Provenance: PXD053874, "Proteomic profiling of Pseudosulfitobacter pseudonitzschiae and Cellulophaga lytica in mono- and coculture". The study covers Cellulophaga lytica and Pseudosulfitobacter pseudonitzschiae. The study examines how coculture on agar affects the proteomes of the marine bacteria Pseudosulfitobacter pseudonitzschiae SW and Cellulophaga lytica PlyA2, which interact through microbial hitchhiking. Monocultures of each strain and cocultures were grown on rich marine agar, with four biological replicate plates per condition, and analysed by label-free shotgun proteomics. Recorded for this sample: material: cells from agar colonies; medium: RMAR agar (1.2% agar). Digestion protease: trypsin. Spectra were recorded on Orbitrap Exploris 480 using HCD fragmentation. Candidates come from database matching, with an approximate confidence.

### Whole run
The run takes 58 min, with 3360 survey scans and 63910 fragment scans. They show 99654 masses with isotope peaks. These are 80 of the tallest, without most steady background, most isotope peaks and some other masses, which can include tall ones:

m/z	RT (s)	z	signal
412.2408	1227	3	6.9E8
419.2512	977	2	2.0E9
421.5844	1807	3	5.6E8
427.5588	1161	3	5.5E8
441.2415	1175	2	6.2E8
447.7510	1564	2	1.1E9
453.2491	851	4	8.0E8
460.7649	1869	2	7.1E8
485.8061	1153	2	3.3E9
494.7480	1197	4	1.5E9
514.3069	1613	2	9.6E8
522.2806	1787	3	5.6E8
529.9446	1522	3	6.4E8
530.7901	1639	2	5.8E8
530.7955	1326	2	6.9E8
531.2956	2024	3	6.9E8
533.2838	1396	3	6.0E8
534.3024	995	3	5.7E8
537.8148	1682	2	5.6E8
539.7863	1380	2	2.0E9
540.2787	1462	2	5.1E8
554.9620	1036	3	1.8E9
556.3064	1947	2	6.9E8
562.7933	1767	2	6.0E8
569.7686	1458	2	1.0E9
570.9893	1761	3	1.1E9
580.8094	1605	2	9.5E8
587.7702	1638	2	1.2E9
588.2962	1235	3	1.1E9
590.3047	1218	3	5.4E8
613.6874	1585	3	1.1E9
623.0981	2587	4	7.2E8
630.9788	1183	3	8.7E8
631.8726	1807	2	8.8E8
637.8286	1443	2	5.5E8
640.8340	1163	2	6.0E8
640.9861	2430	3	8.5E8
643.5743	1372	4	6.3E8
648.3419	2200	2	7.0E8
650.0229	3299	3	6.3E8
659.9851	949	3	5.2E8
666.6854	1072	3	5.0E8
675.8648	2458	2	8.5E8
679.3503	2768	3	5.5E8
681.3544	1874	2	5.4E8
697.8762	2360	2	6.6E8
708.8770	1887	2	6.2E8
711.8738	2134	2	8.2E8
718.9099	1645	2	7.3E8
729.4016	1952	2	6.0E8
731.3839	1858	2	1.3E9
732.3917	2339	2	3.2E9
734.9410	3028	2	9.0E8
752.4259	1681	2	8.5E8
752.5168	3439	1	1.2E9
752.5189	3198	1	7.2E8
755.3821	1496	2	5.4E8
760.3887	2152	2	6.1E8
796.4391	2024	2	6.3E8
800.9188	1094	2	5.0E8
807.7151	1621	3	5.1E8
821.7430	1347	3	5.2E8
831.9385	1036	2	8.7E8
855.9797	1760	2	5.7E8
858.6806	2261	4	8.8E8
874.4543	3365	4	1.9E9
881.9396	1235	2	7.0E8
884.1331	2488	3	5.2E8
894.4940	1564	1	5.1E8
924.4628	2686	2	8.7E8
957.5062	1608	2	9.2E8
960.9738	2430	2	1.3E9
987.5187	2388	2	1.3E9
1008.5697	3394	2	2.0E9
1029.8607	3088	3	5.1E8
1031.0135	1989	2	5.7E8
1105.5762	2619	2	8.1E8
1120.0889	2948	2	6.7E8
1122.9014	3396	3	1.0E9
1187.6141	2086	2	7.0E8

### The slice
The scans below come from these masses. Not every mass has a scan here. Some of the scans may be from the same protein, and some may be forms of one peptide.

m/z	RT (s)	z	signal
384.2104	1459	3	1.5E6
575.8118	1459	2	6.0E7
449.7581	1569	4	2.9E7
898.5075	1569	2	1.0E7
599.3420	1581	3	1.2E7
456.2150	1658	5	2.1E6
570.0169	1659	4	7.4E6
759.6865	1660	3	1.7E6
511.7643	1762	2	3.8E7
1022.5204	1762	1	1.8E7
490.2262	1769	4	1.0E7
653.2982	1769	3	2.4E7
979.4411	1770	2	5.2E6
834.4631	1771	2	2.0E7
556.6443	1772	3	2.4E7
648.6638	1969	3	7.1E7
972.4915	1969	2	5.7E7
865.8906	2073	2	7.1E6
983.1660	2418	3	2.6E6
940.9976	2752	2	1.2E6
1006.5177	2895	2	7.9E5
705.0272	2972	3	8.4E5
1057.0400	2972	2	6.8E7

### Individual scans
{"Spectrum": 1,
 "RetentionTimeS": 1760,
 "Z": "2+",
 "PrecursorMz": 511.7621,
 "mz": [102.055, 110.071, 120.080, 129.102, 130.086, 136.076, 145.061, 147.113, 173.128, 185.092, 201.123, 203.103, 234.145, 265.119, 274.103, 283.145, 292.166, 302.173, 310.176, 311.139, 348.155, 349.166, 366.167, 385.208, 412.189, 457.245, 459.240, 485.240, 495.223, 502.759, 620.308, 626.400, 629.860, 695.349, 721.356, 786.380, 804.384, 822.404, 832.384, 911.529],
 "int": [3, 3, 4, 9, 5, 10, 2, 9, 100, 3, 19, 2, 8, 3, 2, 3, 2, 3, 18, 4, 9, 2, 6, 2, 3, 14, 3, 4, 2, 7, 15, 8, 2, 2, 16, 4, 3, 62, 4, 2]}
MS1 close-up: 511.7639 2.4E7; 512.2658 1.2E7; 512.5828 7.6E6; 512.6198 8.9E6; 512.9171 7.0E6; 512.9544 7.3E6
Proposed peptide: SLTTYFYK
Estimated probability: 90%
Annotation: 120.080 [Imm-F], 129.102 [y_1-H2O], 130.086 [y_1-NH3], 136.076 [Imm-Y], 147.113 [y_1], 173.128 [a_2], 185.092 [internal TT-H2O], 201.123 [b_2], 203.103 [internal TT], 265.119 [internal TY], 283.145 [internal YF-CO], 292.166 [y_2-H2O], 302.173 [b_3], 310.176 [y_2], 311.139 [internal YF], 348.155 [internal TTY-H2O], 366.167 [internal TTY], 385.208 [b_4-H2O], 412.189 [internal TYF], 457.245 [y_3], 459.240 [y_7-H2O++], 502.759 [parent-H2O++], 620.308 [y_4], 721.356 [y_5], 822.404 [y_6]

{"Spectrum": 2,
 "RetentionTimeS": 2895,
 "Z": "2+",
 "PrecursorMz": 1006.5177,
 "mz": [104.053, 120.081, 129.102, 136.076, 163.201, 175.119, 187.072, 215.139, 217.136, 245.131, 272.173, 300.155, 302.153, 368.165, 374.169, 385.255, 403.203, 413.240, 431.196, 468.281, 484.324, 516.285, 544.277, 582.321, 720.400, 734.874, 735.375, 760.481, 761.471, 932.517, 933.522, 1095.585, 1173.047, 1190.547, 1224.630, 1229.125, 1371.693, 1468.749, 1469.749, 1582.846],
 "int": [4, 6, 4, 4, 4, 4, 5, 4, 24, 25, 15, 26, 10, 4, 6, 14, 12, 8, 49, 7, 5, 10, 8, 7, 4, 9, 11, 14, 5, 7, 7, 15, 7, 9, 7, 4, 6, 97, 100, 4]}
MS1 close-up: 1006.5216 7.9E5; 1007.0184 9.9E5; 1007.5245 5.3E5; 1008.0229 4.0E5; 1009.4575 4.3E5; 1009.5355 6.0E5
Proposed peptide: MLGEIPFEYGDYIVIPR
Estimated probability: 99%
Annotation: 104.053 [Imm-M], 120.081 [Imm-F], 136.076 [Imm-Y], 175.119 [y_1], 187.072 [internal GE], 217.136 [a_2], 245.131 [b_2], 272.173 [y_2], 300.155 [internal LGE], 302.153 [b_3], 374.169 [internal PFE], 385.255 [y_3], 403.203 [a_4], 413.240 [internal LGEI], 431.196 [b_4], 484.324 [y_4], 516.285 [a_5], 544.277 [b_5], 734.874 [y_12++], 735.375 [y_12++ isotope], 932.517 [y_8], 933.522 [y_8 isotope], 1095.585 [y_9], 1224.630 [y_10], 1371.693 [y_11], 1468.749 [y_12], 1469.749 [y_12 isotope]

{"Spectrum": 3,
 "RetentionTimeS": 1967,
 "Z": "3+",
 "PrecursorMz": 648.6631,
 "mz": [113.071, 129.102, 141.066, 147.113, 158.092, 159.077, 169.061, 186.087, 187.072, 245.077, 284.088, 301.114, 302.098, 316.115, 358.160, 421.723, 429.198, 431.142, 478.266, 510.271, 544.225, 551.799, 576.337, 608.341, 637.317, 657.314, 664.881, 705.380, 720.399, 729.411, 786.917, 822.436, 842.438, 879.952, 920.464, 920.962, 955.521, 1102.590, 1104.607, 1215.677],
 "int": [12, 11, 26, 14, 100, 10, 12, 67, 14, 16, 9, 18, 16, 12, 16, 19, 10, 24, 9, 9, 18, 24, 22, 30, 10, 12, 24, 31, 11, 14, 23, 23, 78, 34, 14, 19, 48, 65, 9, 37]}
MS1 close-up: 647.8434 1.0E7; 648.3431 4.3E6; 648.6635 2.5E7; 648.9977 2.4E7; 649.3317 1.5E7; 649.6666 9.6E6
Proposed peptide: NADADELLFIHEGTGTLK
Estimated probability: 99%
Annotation: 129.102 [y_1-H2O], 141.066 [internal GT-H2O], 147.113 [y_1], 158.092 [a_2], 159.077 [internal GT], 169.061 [b_2-NH3], 186.087 [b_2], 187.072 [internal AD], 245.077 [internal DE], 284.088 [b_3-NH3], 301.114 [b_3], 302.098 [internal DAD], 316.115 [internal ADE], 358.160 [internal DEL], 421.723 [y_8++], 429.198 [internal ADEL], 431.142 [internal DADE], 478.266 [y_9++], 551.799 [y_10++], 576.337 [y_6], 608.341 [y_11++], 664.881 [y_12++], 705.380 [y_7], 720.399 [y_13-H2O++], 729.411 [y_13++], 786.917 [y_14++], 822.436 [y_15++], 842.438 [y_8], 879.952 [y_16++], 955.521 [y_9], 1102.590 [y_10], 1215.677 [y_11]

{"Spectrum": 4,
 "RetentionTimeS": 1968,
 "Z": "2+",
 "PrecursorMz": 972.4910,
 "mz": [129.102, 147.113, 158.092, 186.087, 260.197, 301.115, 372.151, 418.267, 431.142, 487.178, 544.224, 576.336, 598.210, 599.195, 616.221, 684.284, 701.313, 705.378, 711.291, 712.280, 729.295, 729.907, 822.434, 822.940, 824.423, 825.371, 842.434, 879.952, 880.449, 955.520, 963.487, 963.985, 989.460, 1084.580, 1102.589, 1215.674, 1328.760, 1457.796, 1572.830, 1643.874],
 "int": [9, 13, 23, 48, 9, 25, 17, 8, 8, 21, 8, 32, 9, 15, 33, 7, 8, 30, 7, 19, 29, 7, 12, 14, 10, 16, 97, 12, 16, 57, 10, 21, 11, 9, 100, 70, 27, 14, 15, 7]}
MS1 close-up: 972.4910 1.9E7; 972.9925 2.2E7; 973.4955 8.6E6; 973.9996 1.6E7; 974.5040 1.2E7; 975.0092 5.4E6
Same neutral mass as scan 3, in a different charge state and at about the same time. Shared peaks include scan 3's y_6, y_7, y_8, y_9, y_10, y_11, y_15++ and y_16++.
Proposed peptide: NADADELLFIHEGTGTLK
Estimated probability: 99%
Annotation: 129.102 [y_1-H2O], 147.113 [y_1], 158.092 [a_2], 186.087 [b_2], 260.197 [y_2], 301.115 [b_3], 372.151 [b_4], 418.267 [y_4], 431.142 [internal DADE], 487.178 [b_5], 576.336 [y_6], 598.210 [b_6-H2O], 599.195 [b_6-NH3], 616.221 [b_6], 705.378 [y_7], 711.291 [b_7-H2O], 712.280 [b_7-NH3], 822.434 [y_15++], 822.940 [y_15++ isotope], 824.423 [y_8-H2O], 842.434 [y_8], 879.952 [y_16++], 880.449 [y_16++ isotope], 955.520 [y_9], 963.487 [parent-H2O++], 963.985 [parent-H2O++ isotope], 989.460 [b_9], 1084.580 [y_10-H2O], 1102.589 [y_10], 1215.674 [y_11], 1328.760 [y_12], 1457.796 [y_13], 1572.830 [y_14], 1643.874 [y_15]

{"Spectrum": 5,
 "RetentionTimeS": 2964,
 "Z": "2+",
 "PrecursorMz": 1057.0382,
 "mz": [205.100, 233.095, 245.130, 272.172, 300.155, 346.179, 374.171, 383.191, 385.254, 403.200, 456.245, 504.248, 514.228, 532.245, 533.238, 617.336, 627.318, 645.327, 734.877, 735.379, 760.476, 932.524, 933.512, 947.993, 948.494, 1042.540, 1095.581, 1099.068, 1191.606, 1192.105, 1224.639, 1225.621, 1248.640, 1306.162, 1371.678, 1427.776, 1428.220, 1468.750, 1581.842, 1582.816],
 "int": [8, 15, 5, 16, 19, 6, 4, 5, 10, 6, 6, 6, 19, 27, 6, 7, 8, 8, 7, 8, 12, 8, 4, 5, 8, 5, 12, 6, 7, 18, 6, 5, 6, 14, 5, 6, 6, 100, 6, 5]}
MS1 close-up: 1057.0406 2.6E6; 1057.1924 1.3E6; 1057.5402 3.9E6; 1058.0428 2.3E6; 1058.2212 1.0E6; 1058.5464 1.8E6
Compared with scan 2, this peptide measures about 101.04 Da heavier. Recurring here: scan 2's y_2, y_3, y_8, y_9, y_10, y_11, y_12 and y_12++. Moved by the same mass: scan 2's b_2 to 346.179 (b_3 here), b_3 to 403.200 (b_4 here), b_4 to 532.245 (b_5 here), b_5 to 645.327 (b_6 here).
Proposed peptide: TMLGEIPFEYGDYIVIPR
Estimated probability: 99%
Annotation: 205.100 [a_2], 233.095 [b_2], 245.130 [internal ML], 272.172 [y_2], 300.155 [internal LGE], 346.179 [b_3], 374.171 [internal PFE], 385.254 [y_3], 403.200 [b_4], 504.248 [a_5], 514.228 [b_5-H2O], 532.245 [b_5], 617.336 [a_6], 627.318 [b_6-H2O], 645.327 [b_6], 734.877 [y_12++], 735.379 [y_12++ isotope], 760.476 [y_6], 932.524 [y_8], 1095.581 [y_9], 1224.639 [y_10], 1371.678 [y_11], 1468.750 [y_12], 1581.842 [y_13]

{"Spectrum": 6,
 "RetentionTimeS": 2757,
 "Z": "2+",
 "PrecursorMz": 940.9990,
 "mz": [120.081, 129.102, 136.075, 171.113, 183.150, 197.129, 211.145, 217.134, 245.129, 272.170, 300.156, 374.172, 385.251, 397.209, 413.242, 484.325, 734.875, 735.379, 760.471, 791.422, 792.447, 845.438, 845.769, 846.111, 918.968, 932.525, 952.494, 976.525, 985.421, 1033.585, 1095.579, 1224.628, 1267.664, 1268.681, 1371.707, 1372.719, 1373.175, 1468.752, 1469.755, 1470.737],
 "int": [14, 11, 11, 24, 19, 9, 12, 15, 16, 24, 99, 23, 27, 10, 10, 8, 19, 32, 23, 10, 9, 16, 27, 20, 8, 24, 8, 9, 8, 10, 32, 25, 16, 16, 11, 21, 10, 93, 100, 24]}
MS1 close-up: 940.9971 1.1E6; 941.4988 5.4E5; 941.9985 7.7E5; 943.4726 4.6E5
Relative to scan 2, the neutral mass is about 131.04 Da lighter. The peaks in common include scan 2's y_3, y_4, y_8, y_9, y_10, y_11, y_12 and y_12++. Shifted by that mass: scan 2's b_3 to 171.113 (b_2 here), b_4 to 300.156 (b_3 here), b_5 to 413.242 (b_4 here).
Proposed peptide: LGEIPFEYGDYIVIPR
Estimated probability: 99%
Annotation: 120.081 [Imm-F], 136.075 [Imm-Y], 171.113 [b_2], 183.150 [internal IP-CO], 211.145 [internal IP], 217.134 [internal PF-CO], 245.129 [internal PF], 272.170 [y_2], 300.156 [b_3], 374.172 [internal PFE], 385.251 [y_3], 397.209 [internal GEIP], 413.242 [b_4], 484.325 [y_4], 734.875 [y_12++], 735.379 [y_12++ isotope], 760.471 [y_6], 791.422 [y_13++], 932.525 [y_8], 1095.579 [y_9], 1224.628 [y_10], 1371.707 [y_11], 1468.752 [y_12], 1469.755 [y_12 isotope]

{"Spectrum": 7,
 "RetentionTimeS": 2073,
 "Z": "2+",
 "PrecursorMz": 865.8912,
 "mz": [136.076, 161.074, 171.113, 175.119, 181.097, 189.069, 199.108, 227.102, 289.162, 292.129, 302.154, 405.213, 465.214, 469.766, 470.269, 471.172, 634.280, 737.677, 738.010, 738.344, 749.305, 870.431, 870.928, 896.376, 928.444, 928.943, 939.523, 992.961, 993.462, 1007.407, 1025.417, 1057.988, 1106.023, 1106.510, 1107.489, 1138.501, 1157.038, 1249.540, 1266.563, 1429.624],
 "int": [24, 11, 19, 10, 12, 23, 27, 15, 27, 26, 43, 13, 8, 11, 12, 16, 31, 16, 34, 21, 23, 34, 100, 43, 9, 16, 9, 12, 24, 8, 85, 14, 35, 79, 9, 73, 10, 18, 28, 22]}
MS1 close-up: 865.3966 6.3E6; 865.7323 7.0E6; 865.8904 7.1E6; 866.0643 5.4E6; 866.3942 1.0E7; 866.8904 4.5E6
Proposed peptide: GMIYQIEFDTEDNR
Estimated probability: 99%
Annotation: 136.076 [Imm-Y], 161.074 [a_2], 175.119 [y_1], 189.069 [b_2], 289.162 [y_2], 292.129 [internal YQ], 302.154 [b_3], 405.213 [internal IYQ], 465.214 [b_4], 634.280 [y_5], 749.305 [y_6], 896.376 [y_7], 1007.407 [y_8-H2O], 1025.417 [y_8], 1138.501 [y_9], 1249.540 [y_10-NH3], 1266.563 [y_10], 1429.624 [y_11]

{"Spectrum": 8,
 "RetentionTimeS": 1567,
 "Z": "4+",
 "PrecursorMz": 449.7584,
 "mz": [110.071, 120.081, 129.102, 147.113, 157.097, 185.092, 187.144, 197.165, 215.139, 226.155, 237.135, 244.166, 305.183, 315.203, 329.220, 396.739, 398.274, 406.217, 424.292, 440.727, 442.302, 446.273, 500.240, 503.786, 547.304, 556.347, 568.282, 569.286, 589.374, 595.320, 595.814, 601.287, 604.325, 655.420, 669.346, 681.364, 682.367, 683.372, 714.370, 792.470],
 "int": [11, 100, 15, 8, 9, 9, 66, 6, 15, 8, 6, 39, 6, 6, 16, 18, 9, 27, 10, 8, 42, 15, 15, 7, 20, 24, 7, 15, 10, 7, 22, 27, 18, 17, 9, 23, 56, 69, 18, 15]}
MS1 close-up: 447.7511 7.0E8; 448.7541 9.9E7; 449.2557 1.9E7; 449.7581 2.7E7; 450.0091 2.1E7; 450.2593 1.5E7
Proposed peptide: KTVLFNSDVHVGLAAPK
Estimated probability: 99%
Annotation: 110.071 [Imm-H], 120.081 [Imm-F], 129.102 [y_1-H2O], 147.113 [y_1], 157.097 [internal VG], 226.155 [y_2-H2O], 237.135 [internal VH], 244.166 [y_2], 315.203 [y_3], 329.220 [b_3], 396.739 [y_8++], 424.292 [b_4-H2O], 442.302 [b_4], 446.273 [y_9++], 503.786 [y_10++], 547.304 [y_11++], 556.347 [y_6], 589.374 [b_5], 595.320 [y_12-H2O++], 595.814 [y_12-NH3++], 604.325 [y_12++], 655.420 [y_7], 669.346 [y_13-NH3++], 792.470 [y_8]

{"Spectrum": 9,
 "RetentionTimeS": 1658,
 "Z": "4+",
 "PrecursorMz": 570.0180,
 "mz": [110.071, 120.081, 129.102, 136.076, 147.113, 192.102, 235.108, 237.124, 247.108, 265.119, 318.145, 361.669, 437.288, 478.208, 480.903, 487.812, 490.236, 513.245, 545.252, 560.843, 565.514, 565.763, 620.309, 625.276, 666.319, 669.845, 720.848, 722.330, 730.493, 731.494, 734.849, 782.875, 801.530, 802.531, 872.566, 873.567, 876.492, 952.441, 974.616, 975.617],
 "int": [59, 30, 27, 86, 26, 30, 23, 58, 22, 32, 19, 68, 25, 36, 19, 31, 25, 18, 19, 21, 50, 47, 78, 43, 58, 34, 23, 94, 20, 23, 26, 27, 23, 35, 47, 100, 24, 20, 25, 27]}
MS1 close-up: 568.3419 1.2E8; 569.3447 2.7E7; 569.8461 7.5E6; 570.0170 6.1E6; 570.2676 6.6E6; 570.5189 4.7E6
Proposed peptide: YRNWFGQHLEHSPFC[+71.0371]ER
Estimated probability: 90%
Annotation: 110.071 [Imm-H], 120.081 [Imm-F], 136.076 [Imm-Y], 361.669 [y_5++], 478.208 [y_3], 490.236 [b_11+++], 545.252 [b_8++], 565.514 [parent-H2O++++], 565.763 [parent-NH3++++], 625.276 [y_4], 666.319 [b_10++], 722.330 [y_5], 734.849 [b_11++], 952.441 [b_7]

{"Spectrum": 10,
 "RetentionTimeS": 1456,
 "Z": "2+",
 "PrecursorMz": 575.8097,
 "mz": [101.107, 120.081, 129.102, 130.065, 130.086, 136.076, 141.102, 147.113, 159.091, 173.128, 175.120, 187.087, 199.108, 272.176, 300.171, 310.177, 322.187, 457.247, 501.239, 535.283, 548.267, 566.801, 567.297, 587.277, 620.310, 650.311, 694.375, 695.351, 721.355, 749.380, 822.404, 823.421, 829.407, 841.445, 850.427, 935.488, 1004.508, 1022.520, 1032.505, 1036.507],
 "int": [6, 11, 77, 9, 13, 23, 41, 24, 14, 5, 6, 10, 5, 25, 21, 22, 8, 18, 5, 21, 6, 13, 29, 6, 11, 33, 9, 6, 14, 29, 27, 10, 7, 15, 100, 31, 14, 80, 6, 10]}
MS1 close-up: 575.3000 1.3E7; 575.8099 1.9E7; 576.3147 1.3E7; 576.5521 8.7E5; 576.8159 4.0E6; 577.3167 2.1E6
Against scan 1, the neutral mass is about 128.10 Da heavier. The peaks in common include that scan's y_1, y_2, y_3, y_4, y_5 and y_6.
Proposed peptide: KSLTTYFYK
Estimated probability: 99%
Annotation: 101.107 [a_1], 120.081 [Imm-F], 129.102 [y_1-H2O], 130.086 [y_1-NH3], 136.076 [Imm-Y], 147.113 [y_1], 199.108 [b_2-NH3], 310.177 [y_2], 457.247 [y_3], 566.801 [parent-H2O++], 567.297 [parent-NH3++], 620.310 [y_4], 694.375 [b_6], 721.355 [y_5], 822.404 [y_6], 841.445 [b_7], 935.488 [y_7], 1004.508 [b_8], 1022.520 [y_8]

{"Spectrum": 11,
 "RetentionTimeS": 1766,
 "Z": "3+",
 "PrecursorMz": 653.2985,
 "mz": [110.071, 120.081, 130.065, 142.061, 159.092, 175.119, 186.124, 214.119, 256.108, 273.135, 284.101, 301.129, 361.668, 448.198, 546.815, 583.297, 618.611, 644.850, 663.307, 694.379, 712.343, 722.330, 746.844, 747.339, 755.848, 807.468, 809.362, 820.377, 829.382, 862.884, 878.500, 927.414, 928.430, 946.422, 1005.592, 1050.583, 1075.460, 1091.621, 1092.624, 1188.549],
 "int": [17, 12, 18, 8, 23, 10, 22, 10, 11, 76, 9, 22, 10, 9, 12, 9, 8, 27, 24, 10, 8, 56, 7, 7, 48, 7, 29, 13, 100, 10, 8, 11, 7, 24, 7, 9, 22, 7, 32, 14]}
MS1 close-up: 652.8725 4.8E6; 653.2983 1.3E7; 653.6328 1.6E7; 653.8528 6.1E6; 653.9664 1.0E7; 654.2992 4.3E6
Proposed peptide: NWFGQHLEHSPFC[+71.0371]ER
Estimated probability: 90%
Annotation: 110.071 [Imm-H], 120.081 [Imm-F], 159.092 [Imm-W], 175.119 [y_1], 273.135 [a_2], 284.101 [b_2-NH3], 301.129 [b_2], 361.668 [y_5++], 448.198 [b_3], 663.307 [y_10++], 722.330 [y_5], 746.844 [y_12-H2O++], 747.339 [y_12-NH3++], 755.848 [y_12++], 809.362 [y_6], 820.377 [y_13-H2O++], 829.382 [y_13++], 946.422 [y_7], 1075.460 [y_8], 1188.549 [y_9]

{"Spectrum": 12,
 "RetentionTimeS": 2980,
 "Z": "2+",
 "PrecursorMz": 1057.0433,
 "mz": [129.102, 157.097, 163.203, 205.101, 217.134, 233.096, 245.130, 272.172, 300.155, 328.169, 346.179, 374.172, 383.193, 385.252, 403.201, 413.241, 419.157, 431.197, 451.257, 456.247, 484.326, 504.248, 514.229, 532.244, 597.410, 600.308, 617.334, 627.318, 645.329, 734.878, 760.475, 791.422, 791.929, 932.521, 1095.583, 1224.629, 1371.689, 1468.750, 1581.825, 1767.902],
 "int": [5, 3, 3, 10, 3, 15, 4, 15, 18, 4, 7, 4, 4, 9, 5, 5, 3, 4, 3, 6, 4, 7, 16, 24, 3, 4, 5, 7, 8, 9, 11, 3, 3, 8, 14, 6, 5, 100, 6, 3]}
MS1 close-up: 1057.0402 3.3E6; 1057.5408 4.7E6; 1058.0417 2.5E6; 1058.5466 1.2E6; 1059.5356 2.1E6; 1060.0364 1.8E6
Same precursor as scan 5 and at about the same time. Recurring here: scan 5's y_6, y_8, y_9, y_10, y_11, y_12, y_12++ and y_13.
Proposed peptide: TMLGEIPFEYGDYIVIPR
Estimated probability: 99%
Annotation: 205.101 [a_2], 233.096 [b_2], 245.130 [internal ML], 272.172 [y_2], 300.155 [internal LGE], 328.169 [b_3-H2O], 346.179 [b_3], 374.172 [internal PFE], 385.252 [y_3], 403.201 [b_4], 413.241 [internal LGEI], 431.197 [internal MLGE], 484.326 [y_4], 504.248 [a_5], 514.229 [b_5-H2O], 532.244 [b_5], 597.410 [y_5], 617.334 [a_6], 627.318 [b_6-H2O], 645.329 [b_6], 734.878 [y_12++], 760.475 [y_6], 791.422 [y_13++], 791.929 [y_13++ isotope], 932.521 [y_8], 1095.583 [y_9], 1224.629 [y_10], 1371.689 [y_11], 1468.750 [y_12], 1581.825 [y_13], 1767.902 [y_15]

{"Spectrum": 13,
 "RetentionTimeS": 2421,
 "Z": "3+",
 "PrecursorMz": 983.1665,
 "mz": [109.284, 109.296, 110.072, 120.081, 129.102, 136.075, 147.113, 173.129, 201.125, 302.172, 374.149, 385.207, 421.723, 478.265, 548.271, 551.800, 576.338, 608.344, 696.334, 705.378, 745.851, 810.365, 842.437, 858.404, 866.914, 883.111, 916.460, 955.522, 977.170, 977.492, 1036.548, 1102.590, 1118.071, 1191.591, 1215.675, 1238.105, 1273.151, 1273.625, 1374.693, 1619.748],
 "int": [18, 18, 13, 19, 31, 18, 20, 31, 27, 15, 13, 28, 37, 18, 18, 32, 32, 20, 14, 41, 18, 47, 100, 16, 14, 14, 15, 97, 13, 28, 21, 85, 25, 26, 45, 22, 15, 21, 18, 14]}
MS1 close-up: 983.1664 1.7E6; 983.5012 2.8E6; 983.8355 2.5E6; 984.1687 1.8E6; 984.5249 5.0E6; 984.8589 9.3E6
Relative to scan 3, this peptide measures about 1003.51 Da heavier. Recurring here: that scan's y_8, y_8++, y_9, y_9++, y_10, y_10++, y_11 and y_11++.
Proposed peptide: SLTTYFYKNADADELLFIHEGTGTLK
Estimated probability: 99%
Annotation: 110.072 [Imm-H], 120.081 [Imm-F], 129.102 [y_1-H2O], 136.075 [Imm-Y], 147.113 [y_1], 173.129 [a_2], 201.125 [b_2], 302.172 [b_3], 385.207 [b_4-H2O], 421.723 [y_8++], 478.265 [y_9++], 548.271 [b_5-H2O], 551.800 [y_10++], 576.338 [y_6], 608.344 [y_11++], 705.378 [y_7], 745.851 [b_13++], 810.365 [b_14++], 842.437 [y_8], 858.404 [b_7-H2O], 866.914 [b_15++], 916.460 [y_24+++], 955.522 [y_9], 977.170 [parent-H2O+++], 977.492 [parent-NH3+++], 1036.548 [y_19++], 1102.590 [y_10], 1118.071 [y_20++], 1191.591 [y_21++], 1215.675 [y_11], 1273.151 [y_22++], 1619.748 [b_14]

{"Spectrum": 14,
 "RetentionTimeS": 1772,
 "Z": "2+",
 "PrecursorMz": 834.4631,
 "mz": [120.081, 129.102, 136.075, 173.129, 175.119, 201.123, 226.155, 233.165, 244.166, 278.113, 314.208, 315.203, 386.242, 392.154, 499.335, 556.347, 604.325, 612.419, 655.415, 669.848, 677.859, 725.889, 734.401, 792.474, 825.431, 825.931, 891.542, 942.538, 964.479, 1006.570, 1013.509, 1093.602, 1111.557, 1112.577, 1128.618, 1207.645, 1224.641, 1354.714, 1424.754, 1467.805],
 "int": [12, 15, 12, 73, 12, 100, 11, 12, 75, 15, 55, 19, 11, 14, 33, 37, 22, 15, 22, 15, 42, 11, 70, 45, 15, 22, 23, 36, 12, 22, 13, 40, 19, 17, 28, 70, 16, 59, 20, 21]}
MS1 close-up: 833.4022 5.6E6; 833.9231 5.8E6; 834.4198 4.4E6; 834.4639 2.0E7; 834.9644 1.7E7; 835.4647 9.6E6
Against scan 8, the neutral mass is about 128.09 Da lighter. Recurring here: that scan's y_2, y_3, y_6, y_7, y_8 and y_12++. Moved by the same mass: scan 8's b_3 to 201.123 (b_2 here), b_4 to 314.208 (b_3 here).
Proposed peptide: TVLFNSDVHVGLAAPK
Estimated probability: 99%
Annotation: 120.081 [Imm-F], 129.102 [y_1-H2O], 173.129 [a_2], 201.123 [b_2], 226.155 [y_2-H2O], 244.166 [y_2], 314.208 [b_3], 315.203 [y_3], 386.242 [y_4], 556.347 [y_6], 604.325 [y_12++], 655.415 [y_7], 677.859 [y_13++], 725.889 [y_14-NH3++], 734.401 [y_14++], 792.474 [y_8], 891.542 [y_9], 1006.570 [y_10], 1013.509 [b_9], 1093.602 [y_11], 1112.577 [b_10], 1207.645 [y_12], 1354.714 [y_13], 1424.754 [b_14], 1467.805 [y_14]
Likely co-fragmented peptide: YNNFWSQDIPVKR (2+, m/z 833.92): 175.119 [y_1], 278.113 [b_2], 392.154 [b_3], 499.335 [y_4], 612.419 [y_5], 942.538 [y_8], 1128.618 [y_9]

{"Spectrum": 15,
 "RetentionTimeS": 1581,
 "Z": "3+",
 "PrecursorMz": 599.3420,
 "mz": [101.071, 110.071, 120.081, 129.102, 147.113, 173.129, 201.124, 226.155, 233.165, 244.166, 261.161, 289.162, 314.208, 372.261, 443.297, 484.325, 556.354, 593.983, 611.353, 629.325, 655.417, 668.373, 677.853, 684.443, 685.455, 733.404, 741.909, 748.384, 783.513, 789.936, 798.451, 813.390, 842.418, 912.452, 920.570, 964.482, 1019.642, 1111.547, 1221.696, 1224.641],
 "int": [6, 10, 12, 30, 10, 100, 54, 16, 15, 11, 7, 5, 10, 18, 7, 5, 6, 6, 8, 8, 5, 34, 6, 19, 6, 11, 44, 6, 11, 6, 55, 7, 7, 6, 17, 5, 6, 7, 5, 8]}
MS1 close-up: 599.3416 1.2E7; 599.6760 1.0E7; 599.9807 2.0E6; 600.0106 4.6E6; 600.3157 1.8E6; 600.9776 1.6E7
Relative to scan 14, this peptide measures about 128.09 Da heavier. Shared peaks include that scan's b_2 and b_3. Moved by the same mass: that scan's y_2 to 372.261 (y_3 here), y_3 to 443.297 (y_4 here), y_6 to 684.443 (y_7 here), y_7 to 783.513 (y_8 here), y_8 to 920.570 (y_9 here).
Proposed peptide: TVLFNSDVHVGLAAPKK
Estimated probability: 98%
Annotation: 110.071 [Imm-H], 120.081 [Imm-F], 129.102 [y_1-H2O], 147.113 [y_1], 173.129 [a_2], 201.124 [b_2], 226.155 [internal PK], 233.165 [internal LF-CO], 261.161 [internal LF], 314.208 [b_3], 372.261 [y_3], 443.297 [y_4], 611.353 [y_12++], 668.373 [y_13++], 684.443 [y_7], 741.909 [y_14++], 783.513 [y_8], 789.936 [y_15-NH3++], 798.451 [y_15++], 920.570 [y_9], 1019.642 [y_10], 1221.696 [y_12]

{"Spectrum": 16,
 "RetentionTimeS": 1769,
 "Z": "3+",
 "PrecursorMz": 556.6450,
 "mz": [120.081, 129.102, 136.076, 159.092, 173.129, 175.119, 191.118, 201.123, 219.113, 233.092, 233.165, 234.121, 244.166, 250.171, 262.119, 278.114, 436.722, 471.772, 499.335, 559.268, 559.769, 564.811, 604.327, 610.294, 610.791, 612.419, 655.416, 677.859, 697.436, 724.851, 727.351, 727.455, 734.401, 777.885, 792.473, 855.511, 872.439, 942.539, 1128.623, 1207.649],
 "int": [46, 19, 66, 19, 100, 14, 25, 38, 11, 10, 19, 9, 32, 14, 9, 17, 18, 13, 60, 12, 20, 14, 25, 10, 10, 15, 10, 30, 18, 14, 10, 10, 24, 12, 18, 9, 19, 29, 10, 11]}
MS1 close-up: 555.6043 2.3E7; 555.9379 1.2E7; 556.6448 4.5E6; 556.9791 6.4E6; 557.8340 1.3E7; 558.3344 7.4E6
The same neutral mass as scan 14, at another charge and at about the same time. Shared peaks include scan 14's b_2, y_2, y_7, y_8, y_12, y_12++, y_13++ and y_14++.
Proposed peptide: TVLFNSDVHVGLAAPK
Estimated probability: 90%
Annotation: 120.081 [Imm-F], 129.102 [y_1-H2O], 173.129 [a_2], 201.123 [b_2], 244.166 [y_2], 604.327 [y_12++], 655.416 [y_7], 677.859 [y_13++], 734.401 [y_14++], 792.473 [y_8], 1207.649 [y_12]
Likely co-fragmented peptide: YNNFWSQDIPVKR (3+, m/z 556.28): 175.119 [y_1], 278.114 [b_2], 499.335 [y_4], 612.419 [y_5], 855.511 [y_7], 942.539 [y_8], 1128.623 [y_9]

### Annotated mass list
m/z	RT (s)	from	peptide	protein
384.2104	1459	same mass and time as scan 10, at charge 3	KSLTTYFYK	Homogentisate 12-dioxygenase (F0RD10)
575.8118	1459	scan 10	KSLTTYFYK	Homogentisate 12-dioxygenase (F0RD10)
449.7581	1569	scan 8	KTVLFNSDVHVGLAAPK	Homogentisate 12-dioxygenase (F0RD10)
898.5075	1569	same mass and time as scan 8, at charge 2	KTVLFNSDVHVGLAAPK	Homogentisate 12-dioxygenase (F0RD10)
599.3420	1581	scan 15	TVLFNSDVHVGLAAPKK	Homogentisate 12-dioxygenase (F0RD10)
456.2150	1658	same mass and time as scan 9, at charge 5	YRNWFGQHLEHSPFC[+71.0371]ER	Homogentisate 12-dioxygenase (F0RD10)
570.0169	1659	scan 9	YRNWFGQHLEHSPFC[+71.0371]ER	Homogentisate 12-dioxygenase (F0RD10)
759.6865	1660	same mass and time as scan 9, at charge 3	YRNWFGQHLEHSPFC[+71.0371]ER	Homogentisate 12-dioxygenase (F0RD10)
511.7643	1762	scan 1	SLTTYFYK	Homogentisate 12-dioxygenase (F0RD10)
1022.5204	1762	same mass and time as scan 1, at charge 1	SLTTYFYK	Homogentisate 12-dioxygenase (F0RD10)
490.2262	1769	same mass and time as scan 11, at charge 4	NWFGQHLEHSPFC[+71.0371]ER	Homogentisate 12-dioxygenase (F0RD10)
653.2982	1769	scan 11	NWFGQHLEHSPFC[+71.0371]ER	Homogentisate 12-dioxygenase (F0RD10)
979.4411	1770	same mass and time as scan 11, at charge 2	NWFGQHLEHSPFC[+71.0371]ER	Homogentisate 12-dioxygenase (F0RD10)
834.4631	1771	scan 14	TVLFNSDVHVGLAAPK	Homogentisate 12-dioxygenase (F0RD10)
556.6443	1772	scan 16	TVLFNSDVHVGLAAPK	Homogentisate 12-dioxygenase (F0RD10)
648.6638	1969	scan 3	NADADELLFIHEGTGTLK	Homogentisate 12-dioxygenase (F0RD10)
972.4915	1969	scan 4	NADADELLFIHEGTGTLK	Homogentisate 12-dioxygenase (F0RD10)
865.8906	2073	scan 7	GMIYQIEFDTEDNR	Homogentisate 12-dioxygenase (F0RD10)
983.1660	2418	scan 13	SLTTYFYKNADADELLFIHEGTGTLK	Homogentisate 12-dioxygenase (F0RD10)
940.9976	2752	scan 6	LGEIPFEYGDYIVIPR	Homogentisate 12-dioxygenase (F0RD10)
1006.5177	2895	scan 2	MLGEIPFEYGDYIVIPR	Homogentisate 12-dioxygenase (F0RD10)
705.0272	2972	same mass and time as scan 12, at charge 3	TMLGEIPFEYGDYIVIPR	Homogentisate 12-dioxygenase (F0RD10)
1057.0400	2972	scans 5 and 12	TMLGEIPFEYGDYIVIPR	Homogentisate 12-dioxygenase (F0RD10)

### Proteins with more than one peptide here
- Scans 1, 2, 3, 4, 5, 6, 7, 8, 9, 10, 11, 12, 13, 14, 15 and 16: 13 peptides of Homogentisate 12-dioxygenase (Celly_0865, F0RD10). These scans cover residues 92-167 and 183-199 of its 385 residues.